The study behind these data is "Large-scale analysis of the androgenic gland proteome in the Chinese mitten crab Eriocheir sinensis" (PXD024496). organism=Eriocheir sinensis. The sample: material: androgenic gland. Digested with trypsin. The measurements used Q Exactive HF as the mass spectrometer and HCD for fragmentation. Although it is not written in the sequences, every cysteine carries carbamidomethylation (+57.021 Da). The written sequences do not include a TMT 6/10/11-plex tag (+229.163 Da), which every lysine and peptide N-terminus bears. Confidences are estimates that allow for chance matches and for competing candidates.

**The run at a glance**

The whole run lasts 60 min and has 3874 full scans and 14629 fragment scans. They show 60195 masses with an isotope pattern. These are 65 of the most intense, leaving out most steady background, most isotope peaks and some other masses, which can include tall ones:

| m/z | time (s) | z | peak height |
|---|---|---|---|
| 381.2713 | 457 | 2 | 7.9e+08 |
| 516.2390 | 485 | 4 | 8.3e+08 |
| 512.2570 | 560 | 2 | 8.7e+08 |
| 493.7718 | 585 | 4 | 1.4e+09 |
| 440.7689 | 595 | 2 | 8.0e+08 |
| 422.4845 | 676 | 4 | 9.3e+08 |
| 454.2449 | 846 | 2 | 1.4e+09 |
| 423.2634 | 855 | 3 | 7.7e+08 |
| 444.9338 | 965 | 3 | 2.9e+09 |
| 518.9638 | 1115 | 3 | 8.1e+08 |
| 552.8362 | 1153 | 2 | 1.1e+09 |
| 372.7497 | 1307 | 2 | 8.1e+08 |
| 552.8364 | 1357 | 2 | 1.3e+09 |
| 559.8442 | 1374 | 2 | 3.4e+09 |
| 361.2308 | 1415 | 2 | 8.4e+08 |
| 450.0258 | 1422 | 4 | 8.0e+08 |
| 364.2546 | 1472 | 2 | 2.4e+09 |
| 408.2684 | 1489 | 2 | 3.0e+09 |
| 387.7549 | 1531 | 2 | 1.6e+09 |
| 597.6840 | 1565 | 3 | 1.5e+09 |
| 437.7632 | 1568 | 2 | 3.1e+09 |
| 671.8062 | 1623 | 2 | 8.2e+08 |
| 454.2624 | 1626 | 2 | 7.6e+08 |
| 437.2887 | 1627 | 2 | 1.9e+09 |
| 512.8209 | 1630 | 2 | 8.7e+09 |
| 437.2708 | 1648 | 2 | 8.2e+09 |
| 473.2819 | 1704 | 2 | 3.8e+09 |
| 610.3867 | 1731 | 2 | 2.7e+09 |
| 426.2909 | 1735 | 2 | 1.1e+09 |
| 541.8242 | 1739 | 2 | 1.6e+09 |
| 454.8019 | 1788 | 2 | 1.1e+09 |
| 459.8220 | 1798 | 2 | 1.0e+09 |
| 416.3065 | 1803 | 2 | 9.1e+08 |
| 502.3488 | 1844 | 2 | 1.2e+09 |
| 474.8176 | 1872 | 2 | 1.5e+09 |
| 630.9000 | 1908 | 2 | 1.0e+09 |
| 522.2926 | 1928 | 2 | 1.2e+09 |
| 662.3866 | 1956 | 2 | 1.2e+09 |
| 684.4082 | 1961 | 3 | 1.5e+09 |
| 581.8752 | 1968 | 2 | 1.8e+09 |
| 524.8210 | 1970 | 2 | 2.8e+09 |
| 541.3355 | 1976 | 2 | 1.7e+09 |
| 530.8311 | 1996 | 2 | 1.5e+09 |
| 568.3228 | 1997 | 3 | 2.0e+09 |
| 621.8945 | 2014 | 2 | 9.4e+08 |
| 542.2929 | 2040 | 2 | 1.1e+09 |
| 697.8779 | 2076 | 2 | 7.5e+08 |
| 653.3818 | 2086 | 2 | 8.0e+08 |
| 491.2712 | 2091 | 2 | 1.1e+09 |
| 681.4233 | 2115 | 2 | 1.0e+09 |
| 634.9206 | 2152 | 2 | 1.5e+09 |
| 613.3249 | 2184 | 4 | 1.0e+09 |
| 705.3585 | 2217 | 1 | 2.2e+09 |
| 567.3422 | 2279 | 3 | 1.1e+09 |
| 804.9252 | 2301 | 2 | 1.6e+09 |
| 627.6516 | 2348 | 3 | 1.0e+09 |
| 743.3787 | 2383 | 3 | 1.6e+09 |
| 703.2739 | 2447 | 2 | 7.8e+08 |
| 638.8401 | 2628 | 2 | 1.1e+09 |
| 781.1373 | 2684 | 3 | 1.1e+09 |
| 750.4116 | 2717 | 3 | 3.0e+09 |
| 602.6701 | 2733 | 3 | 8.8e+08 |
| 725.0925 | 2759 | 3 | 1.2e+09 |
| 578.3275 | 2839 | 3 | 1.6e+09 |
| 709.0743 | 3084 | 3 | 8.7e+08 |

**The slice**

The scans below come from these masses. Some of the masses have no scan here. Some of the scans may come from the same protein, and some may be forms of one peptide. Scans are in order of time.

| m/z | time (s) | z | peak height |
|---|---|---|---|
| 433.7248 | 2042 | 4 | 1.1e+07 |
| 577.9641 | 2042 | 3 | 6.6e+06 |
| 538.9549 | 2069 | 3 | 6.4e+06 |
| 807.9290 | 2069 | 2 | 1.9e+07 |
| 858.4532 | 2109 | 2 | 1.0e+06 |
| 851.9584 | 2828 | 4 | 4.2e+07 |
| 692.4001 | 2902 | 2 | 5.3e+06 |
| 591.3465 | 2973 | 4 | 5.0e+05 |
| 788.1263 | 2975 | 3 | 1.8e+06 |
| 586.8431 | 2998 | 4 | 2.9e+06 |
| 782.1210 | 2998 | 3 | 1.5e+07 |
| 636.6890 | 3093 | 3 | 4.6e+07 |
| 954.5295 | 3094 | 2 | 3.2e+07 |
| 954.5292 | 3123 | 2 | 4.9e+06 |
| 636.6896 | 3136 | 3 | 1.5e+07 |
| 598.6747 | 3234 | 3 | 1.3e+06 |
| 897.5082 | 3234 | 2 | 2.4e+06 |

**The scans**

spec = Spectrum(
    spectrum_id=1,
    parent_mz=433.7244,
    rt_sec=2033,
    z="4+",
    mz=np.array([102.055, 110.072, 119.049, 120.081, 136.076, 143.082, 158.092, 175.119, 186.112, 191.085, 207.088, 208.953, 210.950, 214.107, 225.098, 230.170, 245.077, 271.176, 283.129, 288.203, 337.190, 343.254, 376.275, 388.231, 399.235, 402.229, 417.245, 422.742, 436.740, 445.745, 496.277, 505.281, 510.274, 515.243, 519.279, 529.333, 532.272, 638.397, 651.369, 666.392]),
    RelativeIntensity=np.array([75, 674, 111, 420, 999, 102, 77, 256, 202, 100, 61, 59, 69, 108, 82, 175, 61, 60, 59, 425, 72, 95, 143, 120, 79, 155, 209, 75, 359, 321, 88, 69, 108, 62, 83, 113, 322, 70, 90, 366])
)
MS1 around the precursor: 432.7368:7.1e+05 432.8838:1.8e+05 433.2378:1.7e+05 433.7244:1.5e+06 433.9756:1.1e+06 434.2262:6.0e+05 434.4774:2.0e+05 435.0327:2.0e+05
Candidate peptides:
#1 IWHHSFYN(+0.98)ELR - 99%
Fragment ions: 102.06 (imm. E), 110.07 (imm. H), 120.08 (imm. F), 136.08 (imm. Y), 158.09 (y1-NH3), 175.12 (y1), 207.09 (internal-HS-H2O), 225.10 (internal-HS), 230.17 (whole tag), 245.08 (internal-N(+0.98)E), 271.18 (y2-NH3), 288.20 (y2), 343.25 (b1), 399.24 (y3-H2O), 402.23 (b4++), 417.25 (y3), 436.74 (b5-H2O++), 445.75 (b5++), 510.27 (b6-H2O++), 515.24 (y4-NH3), 519.28 (b6++), 529.33 (b2), 532.27 (y4), 638.40 (a3), 666.39 (b3)

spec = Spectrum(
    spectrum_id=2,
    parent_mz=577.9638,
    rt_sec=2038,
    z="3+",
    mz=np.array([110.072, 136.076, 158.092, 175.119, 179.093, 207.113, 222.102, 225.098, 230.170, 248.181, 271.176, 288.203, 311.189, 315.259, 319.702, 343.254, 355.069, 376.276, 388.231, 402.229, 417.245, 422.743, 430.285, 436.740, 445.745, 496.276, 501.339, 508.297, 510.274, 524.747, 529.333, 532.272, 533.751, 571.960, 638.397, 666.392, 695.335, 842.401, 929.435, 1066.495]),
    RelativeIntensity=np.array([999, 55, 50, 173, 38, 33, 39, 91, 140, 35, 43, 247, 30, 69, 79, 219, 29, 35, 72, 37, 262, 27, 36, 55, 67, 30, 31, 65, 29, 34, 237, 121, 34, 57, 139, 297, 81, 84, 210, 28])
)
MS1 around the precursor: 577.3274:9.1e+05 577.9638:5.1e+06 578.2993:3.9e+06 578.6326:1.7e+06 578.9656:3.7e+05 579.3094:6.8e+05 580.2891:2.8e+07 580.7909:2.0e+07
The same neutral mass as scan 1, in a different charge state and at about the same time. Recurring here: that scan's b2, b3, b4++, b5++, y1, y2, y3 and y4.
Candidate peptides:
#1 IWHHSFYN(+0.98)ELR - 99%
Fragment ions: 110.07 (imm. H), 136.08 (imm. Y), 158.09 (y1-NH3), 175.12 (y1), 225.10 (internal-HS), 230.17 (whole tag), 271.18 (y2-NH3), 288.20 (y2), 315.26 (a1), 343.25 (b1), 402.23 (b4++), 417.25 (y3), 436.74 (b5-H2O++), 445.75 (b5++), 501.34 (a2), 510.27 (b6-H2O++), 524.75 (y8-H2O++), 529.33 (b2), 532.27 (y4), 533.75 (y8++), 571.96 (precursor-H2O+++), 638.40 (a3), 666.39 (b3), 695.34 (y5), 842.40 (y6), 929.44 (y7), 1066.50 (y8)

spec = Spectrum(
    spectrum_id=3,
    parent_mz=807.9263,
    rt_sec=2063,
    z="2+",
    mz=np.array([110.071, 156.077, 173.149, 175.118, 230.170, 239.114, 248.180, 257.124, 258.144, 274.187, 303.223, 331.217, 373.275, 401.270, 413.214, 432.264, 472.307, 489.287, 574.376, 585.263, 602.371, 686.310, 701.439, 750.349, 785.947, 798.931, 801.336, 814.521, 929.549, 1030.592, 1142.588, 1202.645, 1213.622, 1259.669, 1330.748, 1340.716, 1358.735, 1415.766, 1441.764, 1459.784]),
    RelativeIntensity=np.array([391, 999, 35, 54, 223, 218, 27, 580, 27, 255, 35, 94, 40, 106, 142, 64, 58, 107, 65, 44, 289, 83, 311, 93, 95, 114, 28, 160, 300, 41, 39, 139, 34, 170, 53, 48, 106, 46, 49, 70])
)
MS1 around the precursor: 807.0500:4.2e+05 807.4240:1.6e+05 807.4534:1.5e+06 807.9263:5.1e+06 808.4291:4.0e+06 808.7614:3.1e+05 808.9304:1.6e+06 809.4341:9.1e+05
Candidate peptides:
#1 TTGIVLDTGDGVTH - 99%
Fragment ions: 110.07 (imm. H), 156.08 (y1), 230.17 (whole tag), 239.11 (y2-H2O), 257.12 (y2), 258.14 (internal-GVT), 303.22 (a1), 331.22 (b1), 413.21 (y4), 432.26 (b2), 489.29 (b3), 574.38 (a4), 585.26 (y6), 602.37 (b4), 686.31 (y7), 701.44 (b5), 798.93 (precursor-H2O++), 801.34 (y8), 814.52 (b6), 929.55 (b7), 1030.59 (b8), 1202.65 (b10), 1259.67 (b11), 1330.75 (a12), 1340.72 (b12-H2O), 1358.74 (b12), 1441.76 (b13-H2O), 1459.78 (b13)

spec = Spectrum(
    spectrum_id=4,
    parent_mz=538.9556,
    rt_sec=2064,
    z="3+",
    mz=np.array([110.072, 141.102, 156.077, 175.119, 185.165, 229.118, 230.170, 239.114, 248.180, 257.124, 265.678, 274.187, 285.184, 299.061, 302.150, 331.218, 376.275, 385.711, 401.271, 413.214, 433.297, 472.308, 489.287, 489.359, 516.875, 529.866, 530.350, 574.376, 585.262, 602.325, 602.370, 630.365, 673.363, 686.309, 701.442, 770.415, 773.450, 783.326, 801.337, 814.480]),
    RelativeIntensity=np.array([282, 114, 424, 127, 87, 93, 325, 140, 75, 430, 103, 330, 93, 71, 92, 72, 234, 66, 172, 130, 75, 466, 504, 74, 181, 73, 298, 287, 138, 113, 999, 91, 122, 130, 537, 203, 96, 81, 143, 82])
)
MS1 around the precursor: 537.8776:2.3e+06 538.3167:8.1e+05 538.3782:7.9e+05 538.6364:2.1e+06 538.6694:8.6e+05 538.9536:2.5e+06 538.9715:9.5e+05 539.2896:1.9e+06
Same neutral mass as scan 3, in a different charge state and at about the same time. Shared peaks include that scan's b4, b5, y1, y2, y4, y6, y7 and y8.
Candidate peptides:
#1 TTGIVLDTGDGVTH - 99%
Fragment ions: 110.07 (imm. H), 156.08 (y1), 229.12 (internal-LD), 230.17 (whole tag), 239.11 (y2-H2O), 257.12 (y2), 331.22 (b1), 413.21 (y4), 489.29 (b3), 574.38 (a4), 585.26 (y6), 602.37 (b4), 686.31 (y7), 701.44 (b5), 783.33 (y8-H2O), 801.34 (y8)

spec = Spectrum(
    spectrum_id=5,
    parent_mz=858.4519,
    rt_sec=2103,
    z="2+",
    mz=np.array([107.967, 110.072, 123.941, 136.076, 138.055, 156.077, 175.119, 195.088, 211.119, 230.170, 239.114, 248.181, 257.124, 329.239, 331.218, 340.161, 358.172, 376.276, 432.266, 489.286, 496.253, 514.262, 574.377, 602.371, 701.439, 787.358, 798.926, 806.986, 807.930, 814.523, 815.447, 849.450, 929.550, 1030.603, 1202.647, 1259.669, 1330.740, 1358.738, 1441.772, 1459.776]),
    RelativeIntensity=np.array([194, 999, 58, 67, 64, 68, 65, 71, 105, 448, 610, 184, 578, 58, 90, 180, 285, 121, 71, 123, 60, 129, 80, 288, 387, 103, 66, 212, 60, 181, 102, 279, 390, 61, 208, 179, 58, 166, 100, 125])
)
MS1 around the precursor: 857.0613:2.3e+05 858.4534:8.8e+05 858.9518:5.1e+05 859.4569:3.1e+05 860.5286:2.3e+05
Compared with scan 4, this peptide measures about 101.04 Da heavier. The peaks in common include scan 4's b1, b3, b4 and b5. Shifted by that mass: that scan's y1 to 257.12 (y2 here), y2 to 358.17 (y3 here), y4 to 514.26 (y5 here), y7 to 787.36 (y8 here).
Candidate peptides:
#1 TTGIVLDTGDGVTHT - 99%
Fragment ions: 110.07 (imm. H), 230.17 (whole tag), 239.11 (y2-H2O), 257.12 (y2), 331.22 (b1), 340.16 (y3-H2O), 358.17 (y3), 432.27 (b2), 489.29 (b3), 496.25 (y5-H2O), 514.26 (y5), 574.38 (a4), 602.37 (b4), 701.44 (b5), 787.36 (y8), 798.93 (b14++), 814.52 (b6), 849.45 (precursor-H2O++), 929.55 (b7), 1030.60 (b8), 1202.65 (b10), 1259.67 (b11), 1330.74 (a12), 1358.74 (b12), 1441.77 (b13-H2O), 1459.78 (b13)

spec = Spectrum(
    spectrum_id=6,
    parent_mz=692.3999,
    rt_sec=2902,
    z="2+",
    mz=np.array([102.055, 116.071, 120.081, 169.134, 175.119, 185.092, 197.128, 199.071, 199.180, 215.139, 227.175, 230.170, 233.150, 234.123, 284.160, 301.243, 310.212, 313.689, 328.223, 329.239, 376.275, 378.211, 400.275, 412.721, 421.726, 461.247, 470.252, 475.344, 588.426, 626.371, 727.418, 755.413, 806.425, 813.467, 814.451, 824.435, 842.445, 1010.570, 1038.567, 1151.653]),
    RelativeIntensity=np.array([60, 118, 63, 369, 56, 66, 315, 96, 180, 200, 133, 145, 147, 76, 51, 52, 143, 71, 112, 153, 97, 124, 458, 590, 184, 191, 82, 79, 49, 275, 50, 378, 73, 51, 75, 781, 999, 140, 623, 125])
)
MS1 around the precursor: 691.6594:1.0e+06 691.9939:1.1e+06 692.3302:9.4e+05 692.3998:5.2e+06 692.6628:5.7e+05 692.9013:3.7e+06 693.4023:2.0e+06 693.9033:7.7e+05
Candidate peptides:
#1 VAPEESPVLLT - 99%
Fragment ions: 102.06 (y1-H2O), 169.13 (internal-PV-CO), 185.09 (internal-SP), 197.13 (internal-PV), 199.18 (internal-LL-CO), 215.14 (y2-H2O), 227.18 (internal-LL), 230.17 (whole tag), 233.15 (y2), 284.16 (internal-SPV), 301.24 (a1), 310.21 (internal-PVL), 328.22 (y3-H2O), 329.24 (b1), 400.28 (b2), 626.37 (b4), 727.42 (a5), 755.41 (b5), 814.45 (a6), 824.44 (b6-H2O), 842.45 (b6), 1010.57 (a8), 1038.57 (b8), 1151.65 (b9)

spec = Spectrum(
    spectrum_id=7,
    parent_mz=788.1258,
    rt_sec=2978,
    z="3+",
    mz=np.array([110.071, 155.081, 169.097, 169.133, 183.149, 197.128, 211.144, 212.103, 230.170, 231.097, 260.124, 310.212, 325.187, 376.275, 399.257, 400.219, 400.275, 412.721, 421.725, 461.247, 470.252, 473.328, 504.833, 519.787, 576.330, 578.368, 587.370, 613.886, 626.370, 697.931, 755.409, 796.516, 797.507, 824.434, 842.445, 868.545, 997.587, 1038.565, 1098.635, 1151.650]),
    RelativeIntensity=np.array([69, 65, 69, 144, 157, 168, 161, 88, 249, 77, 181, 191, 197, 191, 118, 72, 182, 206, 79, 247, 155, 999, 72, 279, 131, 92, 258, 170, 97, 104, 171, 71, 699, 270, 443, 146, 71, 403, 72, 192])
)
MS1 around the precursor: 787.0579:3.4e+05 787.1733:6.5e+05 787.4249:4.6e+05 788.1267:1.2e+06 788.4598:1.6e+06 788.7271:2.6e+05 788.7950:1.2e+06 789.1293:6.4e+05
Compared with scan 6, this peptide measures about 978.57 Da heavier. Recurring here: scan 6's b2, b4, b5, b6, b8 and b9.
Candidate peptides:
#1 VAPEESPVLLTEAPLNPK - 99%
Fragment ions: 169.10 (internal-AP), 169.13 (internal-PV-CO), 183.15 (internal-PL-CO), 197.13 (internal-PV), 211.14 (internal-PL), 212.10 (internal-NP), 230.17 (whole tag), 231.10 (internal-TE), 310.21 (internal-PVL), 325.19 (internal-PLN), 376.28 (y1), 399.26 (y5++), 400.28 (b2), 473.33 (y2), 587.37 (y3), 626.37 (b4), 755.41 (b5), 797.51 (y5), 824.43 (b6-H2O), 842.45 (b6), 868.55 (y6), 997.59 (y7), 1038.57 (b8), 1098.64 (y8), 1151.65 (b9)

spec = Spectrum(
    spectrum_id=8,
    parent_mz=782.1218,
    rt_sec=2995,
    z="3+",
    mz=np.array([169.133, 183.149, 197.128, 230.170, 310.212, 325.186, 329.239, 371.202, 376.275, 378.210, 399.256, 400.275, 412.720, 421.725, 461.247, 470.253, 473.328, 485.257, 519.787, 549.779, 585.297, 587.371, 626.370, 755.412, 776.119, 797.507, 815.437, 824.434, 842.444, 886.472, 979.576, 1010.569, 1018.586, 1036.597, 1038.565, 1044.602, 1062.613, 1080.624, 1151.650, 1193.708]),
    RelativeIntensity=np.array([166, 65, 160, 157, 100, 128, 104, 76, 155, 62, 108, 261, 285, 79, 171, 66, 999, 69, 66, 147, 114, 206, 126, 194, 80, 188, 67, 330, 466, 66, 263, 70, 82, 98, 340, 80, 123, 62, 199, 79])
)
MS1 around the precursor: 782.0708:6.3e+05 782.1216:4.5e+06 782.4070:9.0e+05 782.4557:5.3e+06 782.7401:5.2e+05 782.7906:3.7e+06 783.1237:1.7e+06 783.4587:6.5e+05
Against scan 7, this peptide measures about 18.01 Da lighter. The peaks in common include that scan's b6, b8, b9, y1, y2, y3, y5 and y5++. Moved by the same mass: scan 7's y7 to 979.58, y8 to 1080.62.
Candidate peptides:
#1 VAPEESPVLLTE(-18.01)APLNPK - 85%
Fragment ions: 169.13 (internal-PV-CO), 197.13 (internal-PV), 230.17 (whole tag), 310.21 (internal-PVL), 325.19 (internal-PLN), 329.24 (b1), 376.28 (y1), 399.26 (y5++), 400.28 (b2), 473.33 (y2), 587.37 (y3), 626.37 (b4), 755.41 (b5), 776.12 (precursor-H2O+++), 797.51 (y5), 824.43 (b6-H2O), 842.44 (b6), 979.58 (y7), 1010.57 (a8), 1038.57 (b8), 1062.61 (y8-H2O), 1080.62 (y8), 1151.65 (b9), 1193.71 (y9)

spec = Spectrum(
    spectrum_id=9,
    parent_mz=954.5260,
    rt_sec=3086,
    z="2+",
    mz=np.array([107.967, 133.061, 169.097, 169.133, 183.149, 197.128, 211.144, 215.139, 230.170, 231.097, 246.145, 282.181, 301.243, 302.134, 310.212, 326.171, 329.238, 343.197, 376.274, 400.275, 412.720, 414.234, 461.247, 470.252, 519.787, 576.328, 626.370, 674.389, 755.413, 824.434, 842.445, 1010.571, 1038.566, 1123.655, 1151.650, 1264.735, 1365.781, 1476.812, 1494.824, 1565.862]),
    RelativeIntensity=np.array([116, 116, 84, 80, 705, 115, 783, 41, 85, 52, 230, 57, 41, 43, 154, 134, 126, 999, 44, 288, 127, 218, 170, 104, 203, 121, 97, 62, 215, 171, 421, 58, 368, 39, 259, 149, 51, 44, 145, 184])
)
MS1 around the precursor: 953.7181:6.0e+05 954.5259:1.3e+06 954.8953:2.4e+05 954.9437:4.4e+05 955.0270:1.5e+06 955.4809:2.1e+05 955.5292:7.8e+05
Relative to scan 7, the neutral mass is about 454.32 Da lighter. The peaks in common include that scan's b2, b4, b5, b6, b8 and b9. Moved by the same mass: that scan's y5 to 343.20 (y3 here), y6 to 414.23 (y4 here).
Candidate peptides:
#1 VAPEESPVLLTEAPLN - 99%
Fragment ions: 133.06 (y1), 169.10 (internal-AP), 169.13 (internal-PV-CO), 183.15 (internal-PL-CO), 197.13 (internal-PV), 211.14 (internal-PL), 215.14 (internal-LT), 230.17 (whole tag), 231.10 (internal-TE), 246.15 (y2), 282.18 (internal-APL), 301.24 (a1), 302.13 (internal-TEA), 310.21 (internal-PVL), 326.17 (y3-NH3), 329.24 (b1), 343.20 (y3), 400.28 (b2), 414.23 (y4), 626.37 (b4), 755.41 (b5), 824.43 (b6-H2O), 842.45 (b6), 1010.57 (a8), 1038.57 (b8), 1123.66 (a9), 1151.65 (b9), 1264.74 (b10), 1365.78 (b11), 1476.81 (b12-H2O), 1494.82 (b12), 1565.86 (b13)

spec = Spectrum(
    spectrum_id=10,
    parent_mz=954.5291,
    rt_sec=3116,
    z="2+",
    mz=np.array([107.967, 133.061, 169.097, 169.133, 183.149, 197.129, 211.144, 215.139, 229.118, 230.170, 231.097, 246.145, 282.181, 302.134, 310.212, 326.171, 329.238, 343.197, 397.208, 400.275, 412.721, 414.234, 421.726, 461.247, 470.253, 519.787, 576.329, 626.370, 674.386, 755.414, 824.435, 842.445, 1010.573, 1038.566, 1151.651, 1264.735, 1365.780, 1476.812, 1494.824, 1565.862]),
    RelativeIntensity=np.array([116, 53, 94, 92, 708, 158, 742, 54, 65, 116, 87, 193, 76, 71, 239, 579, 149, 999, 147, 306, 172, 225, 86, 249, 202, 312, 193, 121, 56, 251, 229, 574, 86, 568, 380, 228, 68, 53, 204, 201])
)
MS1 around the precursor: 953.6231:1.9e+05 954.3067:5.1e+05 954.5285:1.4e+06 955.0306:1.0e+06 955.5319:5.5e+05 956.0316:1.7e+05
Same precursor as scan 9. The peaks in common include that scan's b10, b11, b12, b13, y1, y2, y3 and y4.
Candidate peptides:
#1 VAPEESPVLLTEAPLN - 99%
Fragment ions: 133.06 (y1), 169.10 (internal-AP), 169.13 (internal-PV-CO), 183.15 (internal-PL-CO), 197.13 (internal-PV), 211.14 (internal-PL), 215.14 (internal-LT), 229.12 (y2-NH3), 230.17 (whole tag), 231.10 (internal-TE), 246.15 (y2), 282.18 (internal-APL), 302.13 (internal-TEA), 310.21 (internal-PVL), 326.17 (y3-NH3), 329.24 (b1), 343.20 (y3), 397.21 (y4-NH3), 400.28 (b2), 414.23 (y4), 626.37 (b4), 755.41 (b5), 824.44 (b6-H2O), 842.45 (b6), 1010.57 (a8), 1038.57 (b8), 1151.65 (b9), 1264.74 (b10), 1365.78 (b11), 1476.81 (b12-H2O), 1494.82 (b12), 1565.86 (b13)

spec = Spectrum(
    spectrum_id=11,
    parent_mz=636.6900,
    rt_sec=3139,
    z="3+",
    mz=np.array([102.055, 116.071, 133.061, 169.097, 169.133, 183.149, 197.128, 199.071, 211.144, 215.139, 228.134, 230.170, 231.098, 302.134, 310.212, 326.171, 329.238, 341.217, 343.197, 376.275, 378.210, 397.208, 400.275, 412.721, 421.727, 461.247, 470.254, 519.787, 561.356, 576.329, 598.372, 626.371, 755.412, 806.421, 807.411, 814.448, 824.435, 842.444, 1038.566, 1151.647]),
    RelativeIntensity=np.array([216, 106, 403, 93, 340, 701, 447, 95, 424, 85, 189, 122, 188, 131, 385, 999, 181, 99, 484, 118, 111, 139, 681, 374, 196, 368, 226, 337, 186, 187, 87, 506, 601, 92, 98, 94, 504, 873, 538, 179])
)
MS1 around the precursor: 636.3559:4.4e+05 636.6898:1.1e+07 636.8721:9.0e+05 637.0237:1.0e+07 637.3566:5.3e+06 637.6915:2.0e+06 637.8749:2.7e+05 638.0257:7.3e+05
Same neutral mass as scan 10, at another charge and at about the same time. The peaks in common include that scan's b2, b4, b5, b6, b8, b9, y1 and y3.
Candidate peptides:
#1 VAPEESPVLLTEAPLN - 99%
Fragment ions: 102.06 (imm. E), 133.06 (y1), 169.10 (internal-AP), 169.13 (internal-PV-CO), 183.15 (internal-PL-CO), 197.13 (internal-PV), 211.14 (internal-PL), 215.14 (internal-LT), 228.13 (y2-H2O), 230.17 (whole tag), 231.10 (internal-TE), 302.13 (internal-TEA), 310.21 (internal-PVL), 326.17 (y3-NH3), 329.24 (b1), 343.20 (y3), 397.21 (y4-NH3), 400.28 (b2), 598.37 (a4), 626.37 (b4), 755.41 (b5), 814.45 (a6), 824.44 (b6-H2O), 842.44 (b6), 1038.57 (b8), 1151.65 (b9)

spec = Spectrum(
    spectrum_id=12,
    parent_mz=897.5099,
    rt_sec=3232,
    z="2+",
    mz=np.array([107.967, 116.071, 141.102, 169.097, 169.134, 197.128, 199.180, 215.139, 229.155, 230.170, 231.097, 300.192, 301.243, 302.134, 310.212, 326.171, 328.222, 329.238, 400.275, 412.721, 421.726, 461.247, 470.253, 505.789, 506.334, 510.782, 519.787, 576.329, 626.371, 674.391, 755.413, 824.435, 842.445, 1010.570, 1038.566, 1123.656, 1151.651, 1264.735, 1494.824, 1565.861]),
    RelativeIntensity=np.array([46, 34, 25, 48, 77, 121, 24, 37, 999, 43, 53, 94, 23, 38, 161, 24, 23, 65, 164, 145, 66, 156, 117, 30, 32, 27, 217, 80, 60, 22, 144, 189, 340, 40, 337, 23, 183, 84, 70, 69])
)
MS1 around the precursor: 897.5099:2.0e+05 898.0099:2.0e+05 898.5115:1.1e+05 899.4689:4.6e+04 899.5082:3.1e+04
Relative to scan 9, this peptide measures about 114.03 Da lighter. The peaks in common include scan 9's b4, b5, b6, b8, b9, b10, b12 and b13.
Candidate peptides:
#1 VAPEESPVLLTEAPL - 99%
Fragment ions: 141.10 (internal-AP-CO), 169.10 (internal-AP), 169.13 (internal-PV-CO), 197.13 (internal-PV), 215.14 (internal-LT), 229.16 (y2), 230.17 (whole tag), 231.10 (internal-TE), 300.19 (y3), 301.24 (a1), 302.13 (internal-TEA), 310.21 (internal-PVL), 328.22 (internal-LLT), 329.24 (b1), 400.28 (b2), 626.37 (b4), 755.41 (b5), 824.44 (b6-H2O), 842.45 (b6), 1010.57 (a8), 1038.57 (b8), 1123.66 (a9), 1151.65 (b9), 1264.74 (b10), 1494.82 (b12), 1565.86 (b13)

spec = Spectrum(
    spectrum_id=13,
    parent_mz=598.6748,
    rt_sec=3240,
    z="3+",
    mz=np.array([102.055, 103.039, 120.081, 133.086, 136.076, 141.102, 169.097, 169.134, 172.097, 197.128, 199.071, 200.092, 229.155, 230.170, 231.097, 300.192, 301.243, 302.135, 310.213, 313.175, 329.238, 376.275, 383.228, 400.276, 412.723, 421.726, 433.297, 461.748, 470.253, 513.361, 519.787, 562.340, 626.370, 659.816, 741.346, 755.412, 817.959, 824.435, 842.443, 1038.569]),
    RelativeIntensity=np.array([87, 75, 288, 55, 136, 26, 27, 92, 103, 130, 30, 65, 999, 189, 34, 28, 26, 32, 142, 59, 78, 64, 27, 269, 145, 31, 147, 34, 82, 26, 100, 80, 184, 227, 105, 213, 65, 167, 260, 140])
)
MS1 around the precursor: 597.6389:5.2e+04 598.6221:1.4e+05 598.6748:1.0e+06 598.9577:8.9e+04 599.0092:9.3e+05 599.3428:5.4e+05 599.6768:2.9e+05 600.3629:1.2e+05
The same neutral mass as scan 12, at another charge and at about the same time. Recurring here: that scan's b1, b2, b4, b5, b6, b8, y2 and y3.
Candidate peptides:
#1 VAPEESPVLLTEAPL - 99%
Fragment ions: 102.06 (imm. E), 141.10 (internal-AP-CO), 169.10 (internal-AP), 169.13 (internal-PV-CO), 197.13 (internal-PV), 229.16 (y2), 230.17 (whole tag), 231.10 (internal-TE), 300.19 (y3), 301.24 (a1), 302.14 (internal-TEA), 310.21 (internal-PVL), 329.24 (b1), 400.28 (b2), 626.37 (b4), 755.41 (b5), 824.44 (b6-H2O), 842.44 (b6), 1038.57 (b8)

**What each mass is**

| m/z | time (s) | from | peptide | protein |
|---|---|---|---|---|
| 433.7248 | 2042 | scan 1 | IWHHSFYN(+0.98)ELR | ActSK1 |
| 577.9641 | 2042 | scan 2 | IWHHSFYN(+0.98)ELR | ActSK1 |
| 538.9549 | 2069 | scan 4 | TTGIVLDTGDGVTH | ActSK1 |
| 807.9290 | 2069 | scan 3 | TTGIVLDTGDGVTH | ActSK1 |
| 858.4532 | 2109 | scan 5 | TTGIVLDTGDGVTHT | ActSK1 |
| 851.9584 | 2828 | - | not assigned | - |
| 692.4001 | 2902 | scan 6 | VAPEESPVLLT | ActSK1 |
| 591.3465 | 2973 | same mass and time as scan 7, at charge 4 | VAPEESPVLLTEAPLNPK | ActSK1 |
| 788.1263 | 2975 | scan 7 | VAPEESPVLLTEAPLNPK | ActSK1 |
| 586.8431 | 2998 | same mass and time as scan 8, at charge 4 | VAPEESPVLLTE(-18.01)APLNPK | ActSK1 |
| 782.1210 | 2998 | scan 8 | VAPEESPVLLTE(-18.01)APLNPK | ActSK1 |
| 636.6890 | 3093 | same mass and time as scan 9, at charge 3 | VAPEESPVLLTEAPLN | ActSK1 |
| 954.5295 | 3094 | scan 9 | VAPEESPVLLTEAPLN | ActSK1 |
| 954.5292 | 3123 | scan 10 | VAPEESPVLLTEAPLN | ActSK1 |
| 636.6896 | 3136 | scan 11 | VAPEESPVLLTEAPLN | ActSK1 |
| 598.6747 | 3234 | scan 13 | VAPEESPVLLTEAPL | ActSK1 |
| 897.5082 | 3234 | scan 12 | VAPEESPVLLTEAPL | ActSK1 |

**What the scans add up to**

- Scans 1, 2, 3, 4, 5, 6, 7, 8, 9, 10, 11, 12 and 13: 7 peptides of Skeletal muscle actin 1 (ActSK1, A0A0B5J9E4, Eriocheir sinensis). These scans cover residues 86-114 and 149-163 of its 376 residues.